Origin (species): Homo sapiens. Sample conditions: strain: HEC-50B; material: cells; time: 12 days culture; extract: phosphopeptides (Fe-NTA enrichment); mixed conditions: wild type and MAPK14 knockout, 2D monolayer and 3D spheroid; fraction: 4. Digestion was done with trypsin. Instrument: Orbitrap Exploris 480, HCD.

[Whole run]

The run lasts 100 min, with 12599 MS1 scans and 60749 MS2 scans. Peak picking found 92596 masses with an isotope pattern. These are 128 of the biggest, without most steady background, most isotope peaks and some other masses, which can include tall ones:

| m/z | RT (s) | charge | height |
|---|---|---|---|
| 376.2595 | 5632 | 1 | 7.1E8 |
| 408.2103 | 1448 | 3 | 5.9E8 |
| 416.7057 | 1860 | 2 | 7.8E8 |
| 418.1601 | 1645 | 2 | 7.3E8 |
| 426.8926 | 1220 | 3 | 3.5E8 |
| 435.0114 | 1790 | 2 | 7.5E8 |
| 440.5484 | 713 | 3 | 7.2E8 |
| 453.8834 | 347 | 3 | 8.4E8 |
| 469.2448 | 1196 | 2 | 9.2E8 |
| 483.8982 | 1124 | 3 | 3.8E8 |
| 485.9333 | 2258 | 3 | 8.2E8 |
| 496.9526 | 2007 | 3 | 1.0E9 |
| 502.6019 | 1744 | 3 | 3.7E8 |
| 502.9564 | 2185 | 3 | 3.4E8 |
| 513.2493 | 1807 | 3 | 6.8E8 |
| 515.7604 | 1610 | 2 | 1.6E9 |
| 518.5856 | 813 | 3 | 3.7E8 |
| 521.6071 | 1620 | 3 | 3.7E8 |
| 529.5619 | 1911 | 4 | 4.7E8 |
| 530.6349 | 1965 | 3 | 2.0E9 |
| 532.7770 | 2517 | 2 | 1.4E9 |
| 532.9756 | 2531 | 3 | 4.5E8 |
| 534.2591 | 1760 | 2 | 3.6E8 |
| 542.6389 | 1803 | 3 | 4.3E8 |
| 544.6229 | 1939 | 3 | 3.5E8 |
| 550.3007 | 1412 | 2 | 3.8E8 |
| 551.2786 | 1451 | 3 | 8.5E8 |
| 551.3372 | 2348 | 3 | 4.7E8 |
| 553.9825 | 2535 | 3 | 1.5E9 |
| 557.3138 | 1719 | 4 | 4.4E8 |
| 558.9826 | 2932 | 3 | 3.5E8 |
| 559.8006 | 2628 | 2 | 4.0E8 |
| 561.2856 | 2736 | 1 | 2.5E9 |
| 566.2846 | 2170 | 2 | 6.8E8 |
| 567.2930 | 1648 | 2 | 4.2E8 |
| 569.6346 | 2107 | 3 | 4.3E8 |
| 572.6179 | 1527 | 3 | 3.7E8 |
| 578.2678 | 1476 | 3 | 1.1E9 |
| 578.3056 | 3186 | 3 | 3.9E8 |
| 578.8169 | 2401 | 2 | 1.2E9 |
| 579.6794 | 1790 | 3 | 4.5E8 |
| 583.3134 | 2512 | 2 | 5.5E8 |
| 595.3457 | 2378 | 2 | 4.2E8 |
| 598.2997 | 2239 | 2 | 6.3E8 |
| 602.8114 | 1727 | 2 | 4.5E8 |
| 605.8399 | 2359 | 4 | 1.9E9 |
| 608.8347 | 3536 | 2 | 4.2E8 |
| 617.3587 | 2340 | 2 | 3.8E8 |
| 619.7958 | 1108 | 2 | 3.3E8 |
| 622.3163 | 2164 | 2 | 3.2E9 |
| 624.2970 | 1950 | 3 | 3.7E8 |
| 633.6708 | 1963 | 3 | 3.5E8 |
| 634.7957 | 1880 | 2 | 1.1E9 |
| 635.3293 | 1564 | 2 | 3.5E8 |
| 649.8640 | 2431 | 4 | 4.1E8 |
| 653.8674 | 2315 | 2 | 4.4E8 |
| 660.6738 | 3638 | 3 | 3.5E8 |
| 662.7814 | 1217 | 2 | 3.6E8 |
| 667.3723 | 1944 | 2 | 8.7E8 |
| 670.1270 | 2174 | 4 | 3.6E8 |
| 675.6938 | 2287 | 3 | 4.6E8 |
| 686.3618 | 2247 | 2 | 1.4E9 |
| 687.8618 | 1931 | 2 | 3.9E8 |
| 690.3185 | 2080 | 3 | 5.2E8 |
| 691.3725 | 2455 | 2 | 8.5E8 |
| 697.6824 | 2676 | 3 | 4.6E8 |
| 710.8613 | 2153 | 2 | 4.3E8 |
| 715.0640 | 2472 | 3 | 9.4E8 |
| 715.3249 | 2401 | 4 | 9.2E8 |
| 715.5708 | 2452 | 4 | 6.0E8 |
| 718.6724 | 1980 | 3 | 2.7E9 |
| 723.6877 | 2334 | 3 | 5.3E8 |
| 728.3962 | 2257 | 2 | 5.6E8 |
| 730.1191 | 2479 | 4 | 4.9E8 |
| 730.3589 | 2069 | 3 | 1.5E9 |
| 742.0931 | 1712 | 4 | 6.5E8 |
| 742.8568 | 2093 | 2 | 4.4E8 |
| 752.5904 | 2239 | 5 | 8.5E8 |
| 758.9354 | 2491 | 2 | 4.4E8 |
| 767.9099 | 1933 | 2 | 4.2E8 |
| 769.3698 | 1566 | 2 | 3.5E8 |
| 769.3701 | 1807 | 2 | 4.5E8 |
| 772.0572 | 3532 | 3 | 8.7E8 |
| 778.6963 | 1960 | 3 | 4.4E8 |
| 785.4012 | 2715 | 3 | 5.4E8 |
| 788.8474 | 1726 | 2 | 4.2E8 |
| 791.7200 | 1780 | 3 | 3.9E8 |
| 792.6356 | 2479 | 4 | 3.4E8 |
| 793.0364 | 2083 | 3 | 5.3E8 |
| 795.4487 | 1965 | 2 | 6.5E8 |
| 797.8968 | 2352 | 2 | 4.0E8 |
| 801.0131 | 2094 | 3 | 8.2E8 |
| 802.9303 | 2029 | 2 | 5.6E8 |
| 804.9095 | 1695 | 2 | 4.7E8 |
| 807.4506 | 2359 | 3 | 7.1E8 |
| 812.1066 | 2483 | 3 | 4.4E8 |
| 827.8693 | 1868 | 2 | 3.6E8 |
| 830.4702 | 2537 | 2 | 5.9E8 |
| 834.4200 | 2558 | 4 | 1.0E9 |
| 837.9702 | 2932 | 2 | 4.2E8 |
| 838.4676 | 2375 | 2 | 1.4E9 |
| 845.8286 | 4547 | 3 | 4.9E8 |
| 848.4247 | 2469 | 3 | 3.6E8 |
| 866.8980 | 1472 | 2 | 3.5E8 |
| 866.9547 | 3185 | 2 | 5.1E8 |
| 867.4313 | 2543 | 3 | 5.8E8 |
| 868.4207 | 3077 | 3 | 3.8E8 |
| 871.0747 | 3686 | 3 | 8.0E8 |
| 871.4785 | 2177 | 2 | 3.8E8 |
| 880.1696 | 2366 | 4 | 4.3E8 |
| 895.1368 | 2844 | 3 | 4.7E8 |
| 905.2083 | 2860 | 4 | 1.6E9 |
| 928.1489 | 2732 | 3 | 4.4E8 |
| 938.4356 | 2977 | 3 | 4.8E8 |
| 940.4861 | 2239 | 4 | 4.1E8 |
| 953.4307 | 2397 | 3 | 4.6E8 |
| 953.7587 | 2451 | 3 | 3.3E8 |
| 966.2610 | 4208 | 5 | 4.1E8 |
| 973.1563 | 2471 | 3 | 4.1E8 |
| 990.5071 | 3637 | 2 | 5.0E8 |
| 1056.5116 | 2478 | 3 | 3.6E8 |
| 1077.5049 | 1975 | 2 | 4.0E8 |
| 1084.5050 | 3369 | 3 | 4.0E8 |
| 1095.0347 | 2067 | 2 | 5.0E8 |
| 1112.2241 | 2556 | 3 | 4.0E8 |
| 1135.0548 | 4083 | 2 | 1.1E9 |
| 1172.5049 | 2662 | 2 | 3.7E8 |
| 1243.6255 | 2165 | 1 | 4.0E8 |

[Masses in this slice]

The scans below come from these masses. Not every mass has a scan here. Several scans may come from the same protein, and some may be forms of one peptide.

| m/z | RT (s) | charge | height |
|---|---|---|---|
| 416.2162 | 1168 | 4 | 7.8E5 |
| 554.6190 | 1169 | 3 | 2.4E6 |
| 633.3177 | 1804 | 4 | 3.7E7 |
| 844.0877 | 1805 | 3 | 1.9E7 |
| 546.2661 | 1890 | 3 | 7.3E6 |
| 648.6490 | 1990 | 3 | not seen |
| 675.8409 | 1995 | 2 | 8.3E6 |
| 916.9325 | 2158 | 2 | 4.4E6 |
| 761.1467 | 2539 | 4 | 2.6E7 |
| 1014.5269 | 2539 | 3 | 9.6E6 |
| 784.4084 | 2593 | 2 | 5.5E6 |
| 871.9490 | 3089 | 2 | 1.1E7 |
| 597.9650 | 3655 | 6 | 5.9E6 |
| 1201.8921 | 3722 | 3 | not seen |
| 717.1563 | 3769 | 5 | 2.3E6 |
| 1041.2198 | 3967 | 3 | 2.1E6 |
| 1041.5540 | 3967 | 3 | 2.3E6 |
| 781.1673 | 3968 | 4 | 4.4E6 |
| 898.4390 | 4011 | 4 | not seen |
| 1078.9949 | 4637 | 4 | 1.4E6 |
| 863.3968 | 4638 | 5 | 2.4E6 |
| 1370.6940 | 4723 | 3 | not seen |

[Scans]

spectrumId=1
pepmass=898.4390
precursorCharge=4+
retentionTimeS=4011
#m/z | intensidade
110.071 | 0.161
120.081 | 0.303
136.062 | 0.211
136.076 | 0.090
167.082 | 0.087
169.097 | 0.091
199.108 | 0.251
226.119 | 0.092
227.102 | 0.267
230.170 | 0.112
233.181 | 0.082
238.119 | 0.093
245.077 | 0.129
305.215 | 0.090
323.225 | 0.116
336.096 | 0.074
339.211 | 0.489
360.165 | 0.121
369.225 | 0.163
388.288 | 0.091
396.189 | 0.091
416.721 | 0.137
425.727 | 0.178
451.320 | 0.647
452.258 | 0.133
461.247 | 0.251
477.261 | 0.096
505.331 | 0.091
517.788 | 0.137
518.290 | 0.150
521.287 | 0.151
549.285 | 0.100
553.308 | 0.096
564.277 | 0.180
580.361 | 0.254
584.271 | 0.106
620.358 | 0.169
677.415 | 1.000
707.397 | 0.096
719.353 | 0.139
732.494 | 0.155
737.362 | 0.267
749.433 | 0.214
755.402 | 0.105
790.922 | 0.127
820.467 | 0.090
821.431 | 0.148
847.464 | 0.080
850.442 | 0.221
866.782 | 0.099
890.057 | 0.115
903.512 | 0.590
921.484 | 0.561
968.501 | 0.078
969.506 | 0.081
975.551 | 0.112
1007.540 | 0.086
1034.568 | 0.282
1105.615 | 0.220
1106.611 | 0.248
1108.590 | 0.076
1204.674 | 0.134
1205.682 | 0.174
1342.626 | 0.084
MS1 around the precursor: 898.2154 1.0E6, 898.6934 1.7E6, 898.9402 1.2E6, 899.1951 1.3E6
Peak identities: 169.097 -> internal-PA; 199.108 -> internal-TP; 227.102 -> internal-PE; 305.215 -> intact tag; 336.096 -> internal-PAS(ph); 339.211 -> y3++; 451.320 -> y1; 452.258 -> y5++; 521.287 -> a2; 549.285 -> b2; 580.361 -> y2; 677.415 -> y3; 719.353 -> b4-H2O; 737.362 -> b4; 850.442 -> b5; 903.512 -> y5; 921.484 -> b6; 1034.568 -> b7; 1105.615 -> b8; 1106.611 -> b8 isotope; 1204.674 -> b9; 1205.682 -> b9 isotope
Rank 1: (tmtpro)-EDSTLALAVGSES(ph)PLATPAS(ph)PSAAPEPEK(tmtpro)
ID confidence: doubtful
Runners-up: (tmtpro)-EDSTLALAVGSES(ph)PLAT(ph)PASPSAAPEPEK(tmtpro) (doubtful); (tmtpro)-EDSTLALAVGSESPLAT(ph)PAS(ph)PSAAPEPEK(tmtpro) (doubtful); (tmtpro)-EDSTLALAVGS(ph)ES(ph)PLATPASPSAAPEPEK(tmtpro) (doubtful)
Source protein: Uncharacterized protein KIAA1671 (KIAA1671, Q9BY89), if the peptide is right

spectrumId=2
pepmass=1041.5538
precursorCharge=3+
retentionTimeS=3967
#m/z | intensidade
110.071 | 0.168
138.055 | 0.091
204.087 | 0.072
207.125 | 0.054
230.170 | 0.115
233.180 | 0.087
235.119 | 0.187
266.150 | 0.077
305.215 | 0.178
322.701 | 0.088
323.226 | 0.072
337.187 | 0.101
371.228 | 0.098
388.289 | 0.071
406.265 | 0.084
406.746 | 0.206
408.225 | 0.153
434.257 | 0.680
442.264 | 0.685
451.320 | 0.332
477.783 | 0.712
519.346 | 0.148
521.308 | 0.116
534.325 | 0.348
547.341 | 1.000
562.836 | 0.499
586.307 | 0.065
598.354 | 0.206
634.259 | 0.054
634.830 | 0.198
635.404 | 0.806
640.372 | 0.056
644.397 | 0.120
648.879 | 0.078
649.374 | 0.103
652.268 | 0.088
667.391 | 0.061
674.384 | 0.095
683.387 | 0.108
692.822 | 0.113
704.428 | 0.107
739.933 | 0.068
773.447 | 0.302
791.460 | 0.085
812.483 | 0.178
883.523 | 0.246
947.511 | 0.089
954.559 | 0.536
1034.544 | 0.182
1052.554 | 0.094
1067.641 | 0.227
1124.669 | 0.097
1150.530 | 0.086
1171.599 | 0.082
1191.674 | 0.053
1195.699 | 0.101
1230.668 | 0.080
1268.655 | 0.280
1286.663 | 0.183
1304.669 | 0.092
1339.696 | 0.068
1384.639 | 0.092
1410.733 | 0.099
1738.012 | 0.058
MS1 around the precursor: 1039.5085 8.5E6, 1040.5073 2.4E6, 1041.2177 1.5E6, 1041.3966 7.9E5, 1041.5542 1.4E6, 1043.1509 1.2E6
Peak identities: 110.071 -> imm. H; 207.125 -> internal-PH-CO; 235.119 -> internal-PH; 266.150 -> internal-PPA; 305.215 -> intact tag; 337.187 -> internal-PPAA; 371.228 -> internal-SLVA; 406.265 -> a1; 408.225 -> internal-PPAAA; 434.257 -> b1; 451.320 -> y1; 519.346 -> a2; 521.308 -> internal-PPAAAI; 547.341 -> b2; 635.404 -> y3; 644.397 -> b3; 692.822 -> y10++; 704.428 -> y4-H3PO4; 791.460 -> y5-H3PO4; 812.483 -> b5; 883.523 -> b6; 954.559 -> b7; 1052.554 -> y8-H3PO4; 1067.641 -> b8; 1124.669 -> b9; 1150.530 -> y8; 1195.699 -> b10; 1286.663 -> y10-H3PO4; 1384.639 -> y10; 1738.012 -> b16
Rank 1: (tmtpro)-ELPPAAAIGATSLVAAPHSSSSS(ph)PSK(tmtpro) picked at isotope +1
ID confidence: fairly confident
Runners-up: (tmtpro)-ELPPAAAIGATSLVAAPHSSSS(ph)SPSK(tmtpro) picked at isotope +1 (doubtful)
Source protein: GTPase-activating protein and VPS9 domain-containing protein 1 (GAPVD1, Q14C86)

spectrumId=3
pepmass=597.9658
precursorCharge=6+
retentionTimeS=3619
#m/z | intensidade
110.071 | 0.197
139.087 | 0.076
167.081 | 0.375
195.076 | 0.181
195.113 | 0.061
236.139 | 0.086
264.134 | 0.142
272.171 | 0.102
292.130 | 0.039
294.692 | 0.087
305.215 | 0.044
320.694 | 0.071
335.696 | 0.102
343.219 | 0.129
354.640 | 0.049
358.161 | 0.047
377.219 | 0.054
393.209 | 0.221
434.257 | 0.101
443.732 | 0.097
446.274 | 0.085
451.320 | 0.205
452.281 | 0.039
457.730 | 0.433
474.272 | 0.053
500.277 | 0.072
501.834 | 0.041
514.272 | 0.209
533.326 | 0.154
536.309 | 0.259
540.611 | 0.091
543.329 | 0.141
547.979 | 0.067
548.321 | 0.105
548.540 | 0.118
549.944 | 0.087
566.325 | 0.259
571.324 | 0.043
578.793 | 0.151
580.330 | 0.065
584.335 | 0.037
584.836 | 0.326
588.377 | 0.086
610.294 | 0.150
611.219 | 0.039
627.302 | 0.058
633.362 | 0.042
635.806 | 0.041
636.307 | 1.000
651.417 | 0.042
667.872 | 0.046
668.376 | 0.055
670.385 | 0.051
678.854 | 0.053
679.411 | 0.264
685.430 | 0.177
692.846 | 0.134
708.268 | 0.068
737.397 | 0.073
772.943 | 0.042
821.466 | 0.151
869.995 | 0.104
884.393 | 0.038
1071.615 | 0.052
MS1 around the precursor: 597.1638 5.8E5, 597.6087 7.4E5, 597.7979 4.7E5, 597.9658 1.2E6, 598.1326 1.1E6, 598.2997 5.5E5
Peak identities: 110.071 -> imm. H; 195.113 -> internal-PP; 294.692 -> y2++; 305.215 -> intact tag; 335.696 -> b3++; 343.219 -> y3++; 358.161 -> internal-DEL; 393.209 -> b4++; 434.257 -> b1; 451.320 -> y1; 457.730 -> b5++; 514.272 -> b6++; 533.326 -> b2; 536.309 -> y7++; 578.793 -> b7++; 584.836 -> y8++; 588.377 -> y2; 627.302 -> b8-H2O++; 633.362 -> y9++; 636.307 -> b8++; 667.872 -> y10-H3PO4++; 668.376 -> y10-H3PO4++ isotope; 670.385 -> b3; 685.430 -> y3; 692.846 -> b9++; 772.943 -> y12-H3PO4++; 821.466 -> y13-H3PO4++; 869.995 -> y14-H3PO4++; 1071.615 -> y7
Rank 1: (tmtpro)-EVHDELEDLPS(ph)PPPPLS(ph)PPPTTSPHK(tmtpro) picked at isotope +1
ID confidence: confident
Runners-up: n/a
Source protein: Gephyrin (GPHN, Q9NQX3)

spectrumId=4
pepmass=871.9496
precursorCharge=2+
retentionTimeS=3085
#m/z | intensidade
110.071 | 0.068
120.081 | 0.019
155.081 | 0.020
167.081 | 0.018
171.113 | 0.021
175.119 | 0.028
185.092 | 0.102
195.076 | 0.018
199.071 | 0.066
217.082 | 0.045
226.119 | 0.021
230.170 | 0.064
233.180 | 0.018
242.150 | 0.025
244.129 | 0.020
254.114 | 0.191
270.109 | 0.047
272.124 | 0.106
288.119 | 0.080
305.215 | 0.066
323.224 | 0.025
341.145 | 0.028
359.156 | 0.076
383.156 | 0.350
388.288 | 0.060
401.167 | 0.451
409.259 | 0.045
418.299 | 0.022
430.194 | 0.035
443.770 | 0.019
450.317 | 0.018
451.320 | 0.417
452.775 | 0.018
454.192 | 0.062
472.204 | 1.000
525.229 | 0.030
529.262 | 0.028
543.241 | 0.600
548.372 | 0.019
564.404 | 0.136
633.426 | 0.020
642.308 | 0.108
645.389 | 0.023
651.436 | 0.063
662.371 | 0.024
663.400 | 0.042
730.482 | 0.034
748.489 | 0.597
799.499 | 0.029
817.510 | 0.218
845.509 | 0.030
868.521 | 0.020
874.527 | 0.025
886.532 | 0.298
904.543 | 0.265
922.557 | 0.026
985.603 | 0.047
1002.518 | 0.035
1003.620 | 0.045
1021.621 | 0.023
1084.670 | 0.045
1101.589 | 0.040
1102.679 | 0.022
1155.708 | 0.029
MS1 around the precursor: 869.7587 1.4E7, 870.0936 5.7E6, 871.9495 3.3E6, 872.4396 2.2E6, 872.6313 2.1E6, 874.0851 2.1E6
Peak identities: 167.081 -> b2-H2O; 171.113 -> internal-AV; 185.092 -> b2; 199.071 -> internal-SE-H2O; 217.082 -> internal-SE; 242.150 -> internal-AAV; 244.129 -> a3; 254.114 -> b3-H2O; 270.109 -> internal-ASE-H2O; 272.124 -> b3; 288.119 -> internal-ASE; 305.215 -> intact tag; 359.156 -> internal-ASEA; 383.156 -> b4-H2O; 401.167 -> b4; 451.320 -> y1; 454.192 -> b5-H2O; 472.204 -> b5; 525.229 -> b6-H2O; 543.241 -> b6; 564.404 -> y2; 633.426 -> y3-H2O; 642.308 -> b7; 651.436 -> y3; 730.482 -> y4-H2O; 748.489 -> y4; 817.510 -> y5-H3PO4; 904.543 -> y6-H3PO4; 1002.518 -> y6; 1101.589 -> y7; 1102.679 -> y8-H3PO4
Rank 1: (ac)-AASEAAVVSS(ph)PSLK(tmtpro)
ID confidence: confident
Runners-up: n/a
Source protein: Pseudouridylate synthase TRUB1 (TRUB1, Q8WWH5)

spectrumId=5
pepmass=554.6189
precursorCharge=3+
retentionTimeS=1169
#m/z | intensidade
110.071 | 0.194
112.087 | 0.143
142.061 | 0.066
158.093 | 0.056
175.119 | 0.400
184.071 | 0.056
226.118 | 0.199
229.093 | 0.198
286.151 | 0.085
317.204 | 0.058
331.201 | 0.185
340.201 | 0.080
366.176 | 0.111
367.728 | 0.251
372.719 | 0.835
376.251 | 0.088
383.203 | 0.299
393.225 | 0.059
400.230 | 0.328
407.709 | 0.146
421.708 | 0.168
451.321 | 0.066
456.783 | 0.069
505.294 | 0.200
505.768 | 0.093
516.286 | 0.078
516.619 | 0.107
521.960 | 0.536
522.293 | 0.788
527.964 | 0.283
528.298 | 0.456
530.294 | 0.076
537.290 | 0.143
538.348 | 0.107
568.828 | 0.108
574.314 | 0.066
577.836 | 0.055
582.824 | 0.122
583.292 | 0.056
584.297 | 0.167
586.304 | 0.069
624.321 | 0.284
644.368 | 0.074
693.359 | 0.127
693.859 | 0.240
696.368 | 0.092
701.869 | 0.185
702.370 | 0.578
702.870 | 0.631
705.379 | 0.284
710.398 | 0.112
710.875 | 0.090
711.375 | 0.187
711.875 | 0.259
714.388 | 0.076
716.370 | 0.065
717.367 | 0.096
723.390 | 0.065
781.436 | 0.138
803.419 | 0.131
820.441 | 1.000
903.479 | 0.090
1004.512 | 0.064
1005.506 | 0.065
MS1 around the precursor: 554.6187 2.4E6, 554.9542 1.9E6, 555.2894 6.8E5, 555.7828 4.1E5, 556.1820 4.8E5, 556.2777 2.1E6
Peak identities: 110.071 -> imm. H; 112.087 -> imm. R-NH3; 158.093 -> y1-NH3; 175.119 -> y1; 226.118 -> internal-PQ; 286.151 -> y2-NH3; 331.201 -> b3++; 372.719 -> b4-H3PO4++; 376.251 -> b1; 383.203 -> y3-NH3; 400.230 -> y3; 421.708 -> b4++; 505.294 -> b2; 521.960 -> precursor-H3PO4+++; 522.293 -> precursor-H3PO4+++ isotope; 530.294 -> y9-H3PO4++; 537.290 -> y4; 582.824 -> b8-H3PO4++; 624.321 -> y5; 644.368 -> b3-NH3; 705.379 -> y6-H2O; 723.390 -> y6; 803.419 -> y7-NH3; 820.441 -> y7; 903.479 -> y8-H3PO4
Rank 1: (tmtpro)-AERT(ph)PVSHPQR
ID confidence: confident
Runners-up: n/a
Source protein: Uncharacterized protein KIAA1671 (KIAA1671, Q9BY89)

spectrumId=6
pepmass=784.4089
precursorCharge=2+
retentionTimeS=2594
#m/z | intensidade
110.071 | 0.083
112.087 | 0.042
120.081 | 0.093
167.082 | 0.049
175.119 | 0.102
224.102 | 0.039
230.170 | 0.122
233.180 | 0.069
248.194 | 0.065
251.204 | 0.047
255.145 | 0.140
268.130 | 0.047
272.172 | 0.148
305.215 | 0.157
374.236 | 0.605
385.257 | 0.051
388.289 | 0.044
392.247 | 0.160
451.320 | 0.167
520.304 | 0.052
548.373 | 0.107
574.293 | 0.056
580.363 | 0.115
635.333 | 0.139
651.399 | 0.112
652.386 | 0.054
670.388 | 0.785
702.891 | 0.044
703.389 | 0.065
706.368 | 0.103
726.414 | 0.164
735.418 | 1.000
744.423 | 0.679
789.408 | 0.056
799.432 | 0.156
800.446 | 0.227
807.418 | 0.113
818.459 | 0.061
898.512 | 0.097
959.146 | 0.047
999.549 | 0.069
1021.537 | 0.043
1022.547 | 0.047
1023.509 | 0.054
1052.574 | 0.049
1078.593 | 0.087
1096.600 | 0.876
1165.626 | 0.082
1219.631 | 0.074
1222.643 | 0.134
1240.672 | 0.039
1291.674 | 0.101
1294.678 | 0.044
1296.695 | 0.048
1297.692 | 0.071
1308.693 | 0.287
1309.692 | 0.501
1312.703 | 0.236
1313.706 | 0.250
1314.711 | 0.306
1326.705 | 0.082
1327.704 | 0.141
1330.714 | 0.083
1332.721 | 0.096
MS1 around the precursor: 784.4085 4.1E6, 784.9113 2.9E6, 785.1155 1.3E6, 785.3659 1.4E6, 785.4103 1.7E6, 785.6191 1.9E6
Peak identities: 112.087 -> imm. R-NH3; 175.119 -> y1; 255.145 -> y2-NH3; 272.172 -> y2; 305.215 -> intact tag; 385.257 -> y3; 670.388 -> y6; 735.418 -> precursor-H3PO4++; 799.432 -> y7; 800.446 -> b5-H3PO4; 999.549 -> y9; 1078.593 -> y10-H2O; 1096.600 -> y10
Rank 1: (tmtpro)-S(ph)PTVEPSTLPR
ID confidence: confident
Runners-up: n/a
Source protein: Uncharacterized protein KIAA1671 (KIAA1671, Q9BY89)

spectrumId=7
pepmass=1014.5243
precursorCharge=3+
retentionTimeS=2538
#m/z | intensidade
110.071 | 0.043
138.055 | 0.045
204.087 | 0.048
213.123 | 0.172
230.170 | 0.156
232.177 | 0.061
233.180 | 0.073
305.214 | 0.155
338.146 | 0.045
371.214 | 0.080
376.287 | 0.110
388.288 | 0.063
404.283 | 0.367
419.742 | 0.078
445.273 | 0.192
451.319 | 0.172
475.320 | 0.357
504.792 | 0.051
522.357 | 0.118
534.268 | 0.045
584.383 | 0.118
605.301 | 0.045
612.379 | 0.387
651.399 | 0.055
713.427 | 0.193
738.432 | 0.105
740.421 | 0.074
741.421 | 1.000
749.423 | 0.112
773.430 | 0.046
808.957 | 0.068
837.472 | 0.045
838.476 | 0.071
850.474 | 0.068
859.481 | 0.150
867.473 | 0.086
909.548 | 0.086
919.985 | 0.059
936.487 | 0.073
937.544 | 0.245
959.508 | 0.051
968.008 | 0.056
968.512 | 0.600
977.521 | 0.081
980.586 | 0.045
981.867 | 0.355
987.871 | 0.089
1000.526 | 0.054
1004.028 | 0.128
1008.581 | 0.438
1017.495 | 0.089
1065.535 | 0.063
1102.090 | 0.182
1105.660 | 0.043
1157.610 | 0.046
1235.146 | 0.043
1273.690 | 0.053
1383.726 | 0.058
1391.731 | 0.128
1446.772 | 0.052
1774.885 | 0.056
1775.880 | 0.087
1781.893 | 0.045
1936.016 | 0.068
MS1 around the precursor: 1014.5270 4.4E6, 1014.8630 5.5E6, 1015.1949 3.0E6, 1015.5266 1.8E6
Peak identities: 110.071 -> imm. H; 305.214 -> intact tag; 338.146 -> internal-AHE; 371.214 -> b4++; 376.287 -> a1; 404.283 -> b1; 419.742 -> b5++; 451.319 -> y1; 475.320 -> b2; 504.792 -> b7++; 522.357 -> y2; 584.383 -> a3; 612.379 -> b3; 651.399 -> y3; 713.427 -> a4; 738.432 -> y4; 741.421 -> b4; 749.423 -> y8-H3PO4++; 838.476 -> b5; 867.473 -> y5; 909.548 -> a6; 919.985 -> y11-H3PO4++; 936.487 -> y6-H3PO4; 937.544 -> b6; 968.512 -> y12-H3PO4++; 980.586 -> a7; 981.867 -> precursor-H3PO4+++; 1000.526 -> internal-PPEDK(tmtpro)E; 1004.028 -> y13-H3PO4++; 1008.581 -> b7; 1017.495 -> y12++; 1065.535 -> y7-H3PO4; 1102.090 -> y15-H3PO4++; 1235.146 -> y17-H3PO4++; 1936.016 -> y12-H3PO4
Rank 1: (tmtpro)-VAHEPVAPPEDK(tmtpro)ES(ph)ESEAK(tmtpro)
ID confidence: confident
Runners-up: n/a
Source protein: Phosphatidate cytidylyltransferase 2 (CDS2, O95674)

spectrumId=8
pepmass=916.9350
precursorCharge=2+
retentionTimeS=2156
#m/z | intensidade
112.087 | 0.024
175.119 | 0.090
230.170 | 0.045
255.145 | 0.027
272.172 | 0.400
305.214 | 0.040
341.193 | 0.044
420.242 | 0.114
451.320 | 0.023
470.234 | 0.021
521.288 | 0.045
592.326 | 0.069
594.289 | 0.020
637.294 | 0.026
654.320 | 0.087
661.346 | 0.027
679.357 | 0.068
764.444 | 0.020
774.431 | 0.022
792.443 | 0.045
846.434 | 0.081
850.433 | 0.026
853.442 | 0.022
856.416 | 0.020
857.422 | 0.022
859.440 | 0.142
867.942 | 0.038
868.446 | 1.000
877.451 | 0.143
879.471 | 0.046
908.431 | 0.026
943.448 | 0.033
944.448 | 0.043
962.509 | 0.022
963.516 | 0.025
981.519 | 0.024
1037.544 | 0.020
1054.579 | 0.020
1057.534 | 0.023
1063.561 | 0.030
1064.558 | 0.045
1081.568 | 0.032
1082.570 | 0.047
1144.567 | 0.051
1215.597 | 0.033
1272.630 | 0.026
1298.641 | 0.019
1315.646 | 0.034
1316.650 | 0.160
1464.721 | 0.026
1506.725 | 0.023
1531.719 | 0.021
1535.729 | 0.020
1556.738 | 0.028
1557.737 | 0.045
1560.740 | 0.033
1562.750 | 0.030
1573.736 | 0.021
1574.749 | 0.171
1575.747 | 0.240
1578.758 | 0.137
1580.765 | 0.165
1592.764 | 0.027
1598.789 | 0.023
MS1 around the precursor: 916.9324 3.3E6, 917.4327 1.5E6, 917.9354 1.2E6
Peak identities: 112.087 -> imm. R-NH3; 175.119 -> y1; 255.145 -> y2-NH3; 272.172 -> y2; 305.214 -> intact tag; 341.193 -> y3-H3PO4; 420.242 -> b1; 470.234 -> y4-H3PO4; 521.288 -> b2; 592.326 -> b3; 654.320 -> y6-H3PO4; 661.346 -> b4-H2O; 679.357 -> b4; 764.444 -> a5; 774.431 -> b5-H2O; 792.443 -> b5; 856.416 -> y8-H3PO4; 857.422 -> y8-H3PO4 isotope; 867.942 -> precursor-H3PO4++; 879.471 -> b6; 943.448 -> y9-H3PO4; 962.509 -> b7-H2O; 963.516 -> b7-H2O isotope; 1063.561 -> b8-H2O; 1081.568 -> b8; 1315.646 -> y13-H3PO4
Rank 1: (tmtpro)-DTASLSTTPSES(ph)PR
ID confidence: confident
Runners-up: n/a
Source protein: Gephyrin (GPHN, Q9NQX3)

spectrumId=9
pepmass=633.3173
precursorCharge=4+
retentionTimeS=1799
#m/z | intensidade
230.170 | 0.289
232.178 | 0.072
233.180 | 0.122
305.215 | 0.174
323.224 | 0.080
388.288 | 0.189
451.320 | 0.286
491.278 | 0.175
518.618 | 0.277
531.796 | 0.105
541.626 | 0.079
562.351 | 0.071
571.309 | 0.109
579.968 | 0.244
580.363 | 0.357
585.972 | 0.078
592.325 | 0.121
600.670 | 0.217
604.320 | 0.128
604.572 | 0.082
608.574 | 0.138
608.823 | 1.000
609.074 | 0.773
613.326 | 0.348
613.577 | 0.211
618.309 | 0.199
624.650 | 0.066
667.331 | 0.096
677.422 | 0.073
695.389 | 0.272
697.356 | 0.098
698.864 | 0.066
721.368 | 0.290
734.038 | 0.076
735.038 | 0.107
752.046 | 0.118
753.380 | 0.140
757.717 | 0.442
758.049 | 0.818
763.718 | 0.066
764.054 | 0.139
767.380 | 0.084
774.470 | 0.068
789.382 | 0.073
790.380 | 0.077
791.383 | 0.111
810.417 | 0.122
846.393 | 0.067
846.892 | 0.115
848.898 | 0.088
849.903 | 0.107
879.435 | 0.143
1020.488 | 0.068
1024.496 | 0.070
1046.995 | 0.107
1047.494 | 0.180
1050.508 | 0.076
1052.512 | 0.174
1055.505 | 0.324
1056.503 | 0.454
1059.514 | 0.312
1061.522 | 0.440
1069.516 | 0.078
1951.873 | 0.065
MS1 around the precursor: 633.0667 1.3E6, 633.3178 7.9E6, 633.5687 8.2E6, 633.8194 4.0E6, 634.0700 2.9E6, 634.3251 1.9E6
Peak identities: 305.215 -> intact tag; 451.320 -> y1; 491.278 -> b2; 518.618 -> b8+++; 562.351 -> y2-H2O; 580.363 -> y2; 592.325 -> b3; 608.823 -> precursor-H3PO4++++; 609.074 -> precursor-H3PO4++++ isotope; 695.389 -> y3; 721.368 -> b4; 810.417 -> y4; 879.435 -> y5-H3PO4; 1020.488 -> y11++
Rank 1: (tmtpro)-GETEERK(tmtpro)DS(ph)DDEK(tmtpro)
ID confidence: confident
Runners-up: n/a
Source protein: GTPase-activating protein and VPS9 domain-containing protein 1 (GAPVD1, Q14C86)

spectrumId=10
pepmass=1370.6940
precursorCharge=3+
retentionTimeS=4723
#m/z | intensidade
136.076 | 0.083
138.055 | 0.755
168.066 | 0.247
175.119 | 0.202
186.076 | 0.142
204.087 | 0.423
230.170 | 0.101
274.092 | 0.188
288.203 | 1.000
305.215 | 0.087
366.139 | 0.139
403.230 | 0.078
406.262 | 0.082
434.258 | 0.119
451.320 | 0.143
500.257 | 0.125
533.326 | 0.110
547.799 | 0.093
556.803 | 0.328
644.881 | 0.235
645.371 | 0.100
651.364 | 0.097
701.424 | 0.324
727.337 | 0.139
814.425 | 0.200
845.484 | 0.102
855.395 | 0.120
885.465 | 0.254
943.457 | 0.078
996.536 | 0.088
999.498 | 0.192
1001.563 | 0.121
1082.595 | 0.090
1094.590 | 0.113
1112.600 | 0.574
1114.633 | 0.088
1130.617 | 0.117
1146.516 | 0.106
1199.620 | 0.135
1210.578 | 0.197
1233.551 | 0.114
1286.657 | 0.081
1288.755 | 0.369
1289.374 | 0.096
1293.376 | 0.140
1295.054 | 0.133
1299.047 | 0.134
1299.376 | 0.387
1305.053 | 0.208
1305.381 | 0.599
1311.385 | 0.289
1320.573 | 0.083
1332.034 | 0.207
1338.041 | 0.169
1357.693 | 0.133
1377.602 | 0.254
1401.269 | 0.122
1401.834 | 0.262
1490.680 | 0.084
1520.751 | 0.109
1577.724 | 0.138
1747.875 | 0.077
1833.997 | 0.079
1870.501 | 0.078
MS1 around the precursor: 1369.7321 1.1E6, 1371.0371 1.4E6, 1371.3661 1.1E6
Peak identities: 175.119 -> y1; 288.203 -> y2; 305.215 -> intact tag; 403.230 -> y3; 406.262 -> a1; 434.258 -> b1; 533.326 -> b2; 644.881 -> y8++; 701.424 -> y9++; 845.484 -> b5-H3PO4; 943.457 -> b5; 996.536 -> y15++; 1001.563 -> internal-PNK(tmtpro)IED; 1210.578 -> b8-H3PO4; 1288.755 -> y8; 1401.269 -> y24++; 1401.834 -> y9; 1833.997 -> y13
Rank 1: (tmtpro)-EVS(ph)SRPST(ph)PGLSVVSGISATSEDIPNK(tmtpro)IEDLR picked at isotope +1
ID confidence: doubtful
Runners-up: (tmtpro)-EVSS(ph)RPST(ph)PGLSVVSGISATSEDIPNK(tmtpro)IEDLR picked at isotope +1 (doubtful); (tmtpro)-EVS(ph)SRPSTPGLS(ph)VVSGISATSEDIPNK(tmtpro)IEDLR picked at isotope +1 (doubtful); (tmtpro)-EVS(ph)SRPSTPGLSVVS(ph)GISATSEDIPNK(tmtpro)IEDLR picked at isotope +1 (doubtful)
Source protein: GTPase-activating protein and VPS9 domain-containing protein 1 (GAPVD1, Q14C86), if the peptide is right

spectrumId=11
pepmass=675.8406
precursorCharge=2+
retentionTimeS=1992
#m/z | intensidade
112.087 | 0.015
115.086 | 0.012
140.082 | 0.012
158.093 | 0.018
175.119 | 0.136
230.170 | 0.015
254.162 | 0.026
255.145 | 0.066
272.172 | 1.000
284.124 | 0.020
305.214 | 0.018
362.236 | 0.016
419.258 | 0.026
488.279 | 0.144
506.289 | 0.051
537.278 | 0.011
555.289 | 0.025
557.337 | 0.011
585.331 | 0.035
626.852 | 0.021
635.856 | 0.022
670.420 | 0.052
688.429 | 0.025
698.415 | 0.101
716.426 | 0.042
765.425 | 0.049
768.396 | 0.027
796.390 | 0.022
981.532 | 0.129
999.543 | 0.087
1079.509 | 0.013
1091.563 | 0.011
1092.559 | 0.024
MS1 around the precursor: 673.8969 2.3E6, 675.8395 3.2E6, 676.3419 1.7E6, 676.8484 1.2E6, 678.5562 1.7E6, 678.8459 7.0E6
Peak identities: 112.087 -> imm. R-NH3; 158.093 -> y1-NH3; 175.119 -> y1; 254.162 -> y2-H2O; 255.145 -> y2-NH3; 272.172 -> y2; 284.124 -> internal-PAD; 305.214 -> intact tag; 362.236 -> b1; 419.258 -> b2; 488.279 -> b3-H3PO4; 537.278 -> y5-H2O; 555.289 -> y5; 585.331 -> b4-H3PO4; 626.852 -> precursor-H3PO4++; 698.415 -> b5-H3PO4; 765.425 -> y7; 768.396 -> a5; 796.390 -> b5; 981.532 -> b8-H3PO4; 1079.509 -> b8
Rank 1: (tmtpro)-GGS(ph)PIPADPR
ID confidence: confident
Runners-up: n/a
Source protein: Uncharacterized protein KIAA1671 (KIAA1671, Q9BY89)

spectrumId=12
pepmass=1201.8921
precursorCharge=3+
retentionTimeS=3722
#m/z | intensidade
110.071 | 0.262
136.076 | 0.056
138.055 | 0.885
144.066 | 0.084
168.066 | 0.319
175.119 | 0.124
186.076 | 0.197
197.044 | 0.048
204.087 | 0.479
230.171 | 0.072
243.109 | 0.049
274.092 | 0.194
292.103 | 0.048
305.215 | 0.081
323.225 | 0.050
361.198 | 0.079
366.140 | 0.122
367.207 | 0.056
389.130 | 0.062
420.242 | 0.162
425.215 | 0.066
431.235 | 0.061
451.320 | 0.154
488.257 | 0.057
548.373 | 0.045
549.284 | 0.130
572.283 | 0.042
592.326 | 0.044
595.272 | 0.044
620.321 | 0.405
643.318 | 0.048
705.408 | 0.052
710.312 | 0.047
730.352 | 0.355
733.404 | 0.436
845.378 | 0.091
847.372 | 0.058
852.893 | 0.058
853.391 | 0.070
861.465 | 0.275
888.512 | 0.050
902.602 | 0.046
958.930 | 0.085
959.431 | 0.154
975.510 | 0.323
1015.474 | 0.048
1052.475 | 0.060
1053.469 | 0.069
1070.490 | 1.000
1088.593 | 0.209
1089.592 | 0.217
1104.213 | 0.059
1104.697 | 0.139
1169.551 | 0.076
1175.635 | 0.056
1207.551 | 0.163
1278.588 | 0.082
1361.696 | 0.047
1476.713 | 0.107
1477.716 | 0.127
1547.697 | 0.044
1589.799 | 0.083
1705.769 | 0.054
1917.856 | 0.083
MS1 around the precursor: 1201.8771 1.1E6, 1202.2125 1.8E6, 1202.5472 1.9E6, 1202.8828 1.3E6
Peak identities: 110.071 -> imm. H; 136.076 -> imm. Y; 175.119 -> y1; 243.109 -> internal-QN; 305.215 -> intact tag; 389.130 -> internal-SADD; 420.242 -> b1; 425.215 -> y3; 549.284 -> b2; 572.283 -> y4; 592.326 -> a3; 595.272 -> y10-H2O++; 620.321 -> b3; 643.318 -> y5; 705.408 -> a4; 730.352 -> y6; 733.404 -> b4; 845.378 -> y7; 852.893 -> y16-H3PO4++; 853.391 -> y16-H3PO4++ isotope; 861.465 -> b5; 958.930 -> y18-H3PO4++; 959.431 -> y18-H3PO4++ isotope; 975.510 -> b6; 1015.474 -> y19-H3PO4++; 1052.475 -> y9-H2O; 1053.469 -> y9-NH3; 1070.490 -> y9; 1088.593 -> b7; 1089.592 -> b7 isotope; 1175.635 -> b8; 1207.551 -> y10; 1278.588 -> y11; 1361.696 -> b10; 1476.713 -> b11; 1477.716 -> b11 isotope; 1547.697 -> y14-NH3; 1589.799 -> b12
Rank 1: (tmtpro)-DEALQNISADDLPDS(ph)ASQAAHPQDSAFSYR
ID confidence: leaning
Runners-up: (tmtpro)-DEALQNISADDLPDSAS(ph)QAAHPQDSAFSYR (doubtful)
Source protein: GTPase-activating protein and VPS9 domain-containing protein 1 (GAPVD1, Q14C86)

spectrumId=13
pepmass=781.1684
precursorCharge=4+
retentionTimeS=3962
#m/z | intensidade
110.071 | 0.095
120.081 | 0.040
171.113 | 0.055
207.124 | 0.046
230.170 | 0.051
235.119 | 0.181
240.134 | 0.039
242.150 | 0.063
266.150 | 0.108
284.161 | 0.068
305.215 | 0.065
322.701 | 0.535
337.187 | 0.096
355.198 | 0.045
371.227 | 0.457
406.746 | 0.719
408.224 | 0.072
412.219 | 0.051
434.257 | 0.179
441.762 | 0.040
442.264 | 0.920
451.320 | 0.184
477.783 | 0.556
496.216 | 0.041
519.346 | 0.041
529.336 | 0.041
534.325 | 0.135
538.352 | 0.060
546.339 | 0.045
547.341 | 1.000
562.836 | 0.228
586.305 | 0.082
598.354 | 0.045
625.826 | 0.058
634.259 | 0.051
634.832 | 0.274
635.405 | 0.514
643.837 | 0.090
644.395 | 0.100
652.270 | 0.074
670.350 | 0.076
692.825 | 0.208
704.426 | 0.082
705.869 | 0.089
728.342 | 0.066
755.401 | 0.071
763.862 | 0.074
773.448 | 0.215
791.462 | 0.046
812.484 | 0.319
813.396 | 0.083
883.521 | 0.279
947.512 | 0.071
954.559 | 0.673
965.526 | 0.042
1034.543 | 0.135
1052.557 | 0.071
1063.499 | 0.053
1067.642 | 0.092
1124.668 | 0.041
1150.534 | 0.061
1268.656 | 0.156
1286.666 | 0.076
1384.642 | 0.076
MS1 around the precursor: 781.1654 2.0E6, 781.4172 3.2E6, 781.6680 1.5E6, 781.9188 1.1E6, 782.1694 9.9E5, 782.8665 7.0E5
Peak identities: 110.071 -> imm. H; 171.113 -> internal-IG; 207.124 -> internal-PH-CO; 235.119 -> internal-PH; 240.134 -> internal-PAA; 242.150 -> internal-AIG; 266.150 -> internal-PPA; 305.215 -> intact tag; 337.187 -> internal-PPAA; 371.227 -> internal-SLVA; 408.224 -> internal-PPAAA; 434.257 -> b1; 451.320 -> y1; 496.216 -> internal-PHSSS; 519.346 -> a2; 529.336 -> b2-H2O; 538.352 -> y2; 547.341 -> b2; 635.405 -> y3; 643.837 -> y10-H3PO4++; 644.395 -> b3; 692.825 -> y10++; 704.426 -> y4-H3PO4; 728.342 -> y11++; 763.862 -> y12++; 791.462 -> y5-H3PO4; 812.484 -> b5; 813.396 -> y13++; 883.521 -> b6; 954.559 -> b7; 965.526 -> y7-H3PO4; 1052.557 -> y8-H3PO4; 1063.499 -> y7; 1067.642 -> b8; 1124.668 -> b9; 1150.534 -> y8; 1286.666 -> y10-H3PO4; 1384.642 -> y10
Rank 1: (tmtpro)-ELPPAAAIGATSLVAAPHSSSSS(ph)PSK(tmtpro)
ID confidence: fairly confident
Runners-up: (tmtpro)-ELPPAAAIGATSLVAAPHSSSS(ph)SPSK(tmtpro) (doubtful)
Source protein: GTPase-activating protein and VPS9 domain-containing protein 1 (GAPVD1, Q14C86)

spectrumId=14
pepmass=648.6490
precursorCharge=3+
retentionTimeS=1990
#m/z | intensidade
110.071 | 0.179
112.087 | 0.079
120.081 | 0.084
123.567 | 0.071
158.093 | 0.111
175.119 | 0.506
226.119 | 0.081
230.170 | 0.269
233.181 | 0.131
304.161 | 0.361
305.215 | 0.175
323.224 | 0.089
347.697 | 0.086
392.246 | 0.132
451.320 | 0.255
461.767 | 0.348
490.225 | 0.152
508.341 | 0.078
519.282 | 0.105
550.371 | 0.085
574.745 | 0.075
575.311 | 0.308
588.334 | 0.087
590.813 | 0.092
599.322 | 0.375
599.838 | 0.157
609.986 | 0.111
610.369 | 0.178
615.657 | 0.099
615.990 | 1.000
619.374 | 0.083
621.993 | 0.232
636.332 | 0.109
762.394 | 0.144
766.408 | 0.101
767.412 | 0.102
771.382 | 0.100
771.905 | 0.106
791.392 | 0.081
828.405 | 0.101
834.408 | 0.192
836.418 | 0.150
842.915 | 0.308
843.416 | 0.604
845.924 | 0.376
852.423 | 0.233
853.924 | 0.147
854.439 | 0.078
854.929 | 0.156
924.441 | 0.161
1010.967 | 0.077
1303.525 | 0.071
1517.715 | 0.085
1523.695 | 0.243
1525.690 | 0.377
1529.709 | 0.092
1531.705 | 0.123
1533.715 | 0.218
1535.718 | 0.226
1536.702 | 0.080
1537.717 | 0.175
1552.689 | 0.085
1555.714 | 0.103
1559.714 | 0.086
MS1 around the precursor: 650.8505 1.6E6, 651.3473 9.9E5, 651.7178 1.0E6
Peak identities: 112.087 -> imm. R-NH3; 120.081 -> imm. F; 158.093 -> y1-NH3; 175.119 -> y1; 304.161 -> y2; 305.215 -> intact tag; 392.246 -> b1; 461.767 -> y5++; 490.225 -> y4; 519.282 -> y6++; 575.311 -> b3-H3PO4; 615.990 -> precursor-H3PO4+++; 619.374 -> internal-K(tmtpro)GE; 636.332 -> y8++; 771.905 -> b9-H3PO4++; 924.441 -> b6-H3PO4; 1552.689 -> y10
Rank 1: (tmtpro)-SNS(ph)FSDK(tmtpro)GEER
ID confidence: fairly confident
Runners-up: n/a
Source protein: Cytoplasmic dynein 2 intermediate chain 1 (DYNC2I1, Q8WVS4)

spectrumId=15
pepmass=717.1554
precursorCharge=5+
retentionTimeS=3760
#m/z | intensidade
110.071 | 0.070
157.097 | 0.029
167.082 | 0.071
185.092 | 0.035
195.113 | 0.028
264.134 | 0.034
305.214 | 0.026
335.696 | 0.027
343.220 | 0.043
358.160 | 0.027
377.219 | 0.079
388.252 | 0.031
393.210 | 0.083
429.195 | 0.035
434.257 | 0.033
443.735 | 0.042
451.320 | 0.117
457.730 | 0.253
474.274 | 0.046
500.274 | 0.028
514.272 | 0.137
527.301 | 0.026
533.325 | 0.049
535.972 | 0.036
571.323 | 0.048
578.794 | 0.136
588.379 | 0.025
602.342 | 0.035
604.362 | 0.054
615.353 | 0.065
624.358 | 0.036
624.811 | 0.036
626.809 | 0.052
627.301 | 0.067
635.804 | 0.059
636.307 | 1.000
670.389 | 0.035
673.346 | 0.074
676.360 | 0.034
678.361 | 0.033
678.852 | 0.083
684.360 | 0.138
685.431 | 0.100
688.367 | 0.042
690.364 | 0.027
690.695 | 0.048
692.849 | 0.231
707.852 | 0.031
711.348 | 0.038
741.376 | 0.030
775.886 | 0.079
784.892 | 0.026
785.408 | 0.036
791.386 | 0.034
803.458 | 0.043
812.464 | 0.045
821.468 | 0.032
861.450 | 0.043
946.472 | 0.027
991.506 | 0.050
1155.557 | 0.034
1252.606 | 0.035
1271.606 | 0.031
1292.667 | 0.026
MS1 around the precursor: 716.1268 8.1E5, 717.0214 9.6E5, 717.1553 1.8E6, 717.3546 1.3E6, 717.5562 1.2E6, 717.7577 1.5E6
Peak identities: 110.071 -> imm. H; 157.097 -> internal-PS-CO; 167.082 -> internal-PS-H2O; 185.092 -> internal-PS; 195.113 -> internal-PP; 305.214 -> intact tag; 335.696 -> b3++; 343.220 -> y3++; 358.160 -> internal-DEL; 393.210 -> b4++; 434.257 -> b1; 451.320 -> y1; 457.730 -> b5++; 514.272 -> b6++; 527.301 -> y7-H3PO4++; 533.325 -> b2; 578.794 -> b7++; 588.379 -> y2; 624.358 -> y9-H3PO4++; 627.301 -> b8-H2O++; 636.307 -> b8++; 670.389 -> b3; 673.346 -> y9++; 685.431 -> y3; 692.849 -> b9++; 707.852 -> y10-H3PO4++; 741.376 -> b10++; 775.886 -> b11-H2O++; 784.892 -> b11++; 785.408 -> b4; 861.450 -> y13-H3PO4++; 1271.606 -> b8
Rank 1: (tmtpro)-EVHDELEDLPSPPPPLS(ph)PPPTTS(ph)PHK(tmtpro)
ID confidence: tentative
Runners-up: (tmtpro)-EVHDELEDLPSPPPPLS(ph)PPPT(ph)TSPHK(tmtpro) (doubtful); (tmtpro)-EVHDELEDLPSPPPPLS(ph)PPPTT(ph)SPHK(tmtpro) (doubtful); (tmtpro)-EVHDELEDLPS(ph)PPPPLSPPPTTS(ph)PHK(tmtpro) (doubtful)
Source protein: Gephyrin (GPHN, Q9NQX3)

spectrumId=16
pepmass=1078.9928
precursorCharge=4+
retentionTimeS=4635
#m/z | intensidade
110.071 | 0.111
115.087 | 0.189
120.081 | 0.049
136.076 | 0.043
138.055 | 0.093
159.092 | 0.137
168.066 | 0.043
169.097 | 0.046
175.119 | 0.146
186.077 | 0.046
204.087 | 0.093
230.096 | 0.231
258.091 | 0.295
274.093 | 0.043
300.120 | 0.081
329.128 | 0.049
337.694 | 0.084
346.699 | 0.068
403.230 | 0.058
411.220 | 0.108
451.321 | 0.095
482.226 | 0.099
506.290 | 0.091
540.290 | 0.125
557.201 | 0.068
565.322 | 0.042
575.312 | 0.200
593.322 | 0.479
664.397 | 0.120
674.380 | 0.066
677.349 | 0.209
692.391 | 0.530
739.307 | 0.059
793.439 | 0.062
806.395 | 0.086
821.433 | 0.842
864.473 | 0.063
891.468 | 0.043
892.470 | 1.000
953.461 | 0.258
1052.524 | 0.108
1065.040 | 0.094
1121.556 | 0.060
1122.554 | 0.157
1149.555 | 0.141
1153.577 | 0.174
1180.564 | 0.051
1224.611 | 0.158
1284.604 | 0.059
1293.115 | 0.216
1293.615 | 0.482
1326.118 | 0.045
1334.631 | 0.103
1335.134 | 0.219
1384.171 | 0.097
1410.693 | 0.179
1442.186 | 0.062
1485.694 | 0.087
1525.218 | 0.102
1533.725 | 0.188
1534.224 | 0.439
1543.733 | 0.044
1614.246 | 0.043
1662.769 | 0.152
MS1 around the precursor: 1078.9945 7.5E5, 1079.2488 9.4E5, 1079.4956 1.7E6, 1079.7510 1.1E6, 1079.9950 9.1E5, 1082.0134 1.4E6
Peak identities: 110.071 -> imm. H; 120.081 -> imm. F; 159.092 -> imm. W; 169.097 -> internal-AP; 175.119 -> y1; 230.096 -> internal-PC(cam)-CO; 258.091 -> internal-PC(cam); 300.120 -> internal-PSD; 329.128 -> internal-APC(cam); 403.230 -> y3; 506.290 -> b3; 540.290 -> y4; 557.201 -> internal-PC(cam)PSD; 575.312 -> b4-H2O; 593.322 -> b4; 664.397 -> a5; 674.380 -> b5-H2O; 677.349 -> y5; 692.391 -> b5; 793.439 -> a6; 806.395 -> y6; 821.433 -> b6; 864.473 -> a7; 892.470 -> b7; 953.461 -> y7; 1052.524 -> y8; 1065.040 -> y17++; 1121.556 -> a9; 1122.554 -> y18++; 1149.555 -> b9; 1153.577 -> y9; 1224.611 -> y10; 1284.604 -> y21-NH3++; 1293.115 -> y21++; 1293.615 -> y21++ isotope; 1334.631 -> y22-H3PO4++; 1335.134 -> y22-H3PO4++ isotope; 1384.171 -> y23-H3PO4++; 1410.693 -> y11; 1533.725 -> y26-H3PO4++; 1534.224 -> y26-H3PO4++ isotope
Rank 1: (tmtpro)-GGSSVEAPC(cam)PSDVT(ph)PEDDRSFQTVWATVFEHHVER
ID confidence: fairly confident
Runners-up: n/a
Source protein: Uncharacterized protein KIAA1671 (KIAA1671, Q9BY89)

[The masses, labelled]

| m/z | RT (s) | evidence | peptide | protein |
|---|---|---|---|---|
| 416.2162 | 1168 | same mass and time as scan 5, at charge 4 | (tmtpro)-AERT(ph)PVSHPQR | KIAA1671 |
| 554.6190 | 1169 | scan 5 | (tmtpro)-AERT(ph)PVSHPQR | KIAA1671 |
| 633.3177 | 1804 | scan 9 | (tmtpro)-GETEERK(tmtpro)DS(ph)DDEK(tmtpro) | GAPVD1 |
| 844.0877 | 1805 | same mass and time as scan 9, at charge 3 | (tmtpro)-GETEERK(tmtpro)DS(ph)DDEK(tmtpro) | GAPVD1 |
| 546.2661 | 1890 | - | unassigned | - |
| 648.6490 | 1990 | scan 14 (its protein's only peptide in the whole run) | (tmtpro)-SNS(ph)FSDK(tmtpro)GEER | DYNC2I1 (rests on one peptide) |
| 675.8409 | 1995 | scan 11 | (tmtpro)-GGS(ph)PIPADPR | KIAA1671 |
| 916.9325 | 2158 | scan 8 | (tmtpro)-DTASLSTTPSES(ph)PR | GPHN |
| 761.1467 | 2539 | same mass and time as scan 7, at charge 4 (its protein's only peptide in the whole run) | (tmtpro)-VAHEPVAPPEDK(tmtpro)ES(ph)ESEAK(tmtpro) | CDS2 (rests on one peptide) |
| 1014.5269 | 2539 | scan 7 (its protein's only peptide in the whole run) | (tmtpro)-VAHEPVAPPEDK(tmtpro)ES(ph)ESEAK(tmtpro) | CDS2 (rests on one peptide) |
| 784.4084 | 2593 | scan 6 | (tmtpro)-S(ph)PTVEPSTLPR | KIAA1671 |
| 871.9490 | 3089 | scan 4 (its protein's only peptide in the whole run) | (ac)-AASEAAVVSS(ph)PSLK(tmtpro) | TRUB1 (rests on one peptide) |
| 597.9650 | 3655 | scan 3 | (tmtpro)-EVHDELEDLPS(ph)PPPPLS(ph)PPPTTSPHK(tmtpro) picked at isotope +1 | GPHN |
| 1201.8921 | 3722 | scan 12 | (tmtpro)-DEALQNISADDLPDS(ph)ASQAAHPQDSAFSYR (site uncertain) | GAPVD1 |
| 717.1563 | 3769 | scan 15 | (tmtpro)-EVHDELEDLPSPPPPLS(ph)PPPTTS(ph)PHK(tmtpro) (site uncertain) | GPHN |
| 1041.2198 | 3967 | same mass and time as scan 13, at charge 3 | (tmtpro)-ELPPAAAIGATSLVAAPHSSSSS(ph)PSK(tmtpro) (site uncertain) | GAPVD1 |
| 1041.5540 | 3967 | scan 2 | (tmtpro)-ELPPAAAIGATSLVAAPHSSSSS(ph)PSK(tmtpro) picked at isotope +1 (site uncertain) | GAPVD1 |
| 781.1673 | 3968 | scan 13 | (tmtpro)-ELPPAAAIGATSLVAAPHSSSSS(ph)PSK(tmtpro) (site uncertain) | GAPVD1 |
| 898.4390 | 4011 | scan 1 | (tmtpro)-EDSTLALAVGSES(ph)PLATPAS(ph)PSAAPEPEK(tmtpro) (only a guess) | KIAA1671, if the peptide is right |
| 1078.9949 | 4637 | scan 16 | (tmtpro)-GGSSVEAPC(cam)PSDVT(ph)PEDDRSFQTVWATVFEHHVER | KIAA1671 |
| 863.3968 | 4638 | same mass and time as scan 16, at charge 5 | (tmtpro)-GGSSVEAPC(cam)PSDVT(ph)PEDDRSFQTVWATVFEHHVER | KIAA1671 |
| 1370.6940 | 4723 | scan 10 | (tmtpro)-EVS(ph)SRPST(ph)PGLSVVSGISATSEDIPNK(tmtpro)IEDLR picked at isotope +1 (only a guess) | GAPVD1, if the peptide is right |

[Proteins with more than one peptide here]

- Scans 2, 9, 12 and 13: 3 peptides of GTPase-activating protein and VPS9 domain-containing protein 1 (GAPVD1, Q14C86). These scans cover residues 928-953, 958-970 and 1089-1118 of its 1478 residues. Scan 10 may belong here too.
- Scans 3, 8 and 15: 2 peptides of Gephyrin (GPHN, Q9NQX3). These scans cover residues 178-203 and 259-272 of its 736 residues.
- Scans 5, 6, 11 and 16: 4 peptides of Uncharacterized protein KIAA1671 (KIAA1671, Q9BY89). These scans cover residues 587-621, 1224-1234, 1310-1319 and 1710-1720 of its 1806 residues. Scan 1 may belong here too.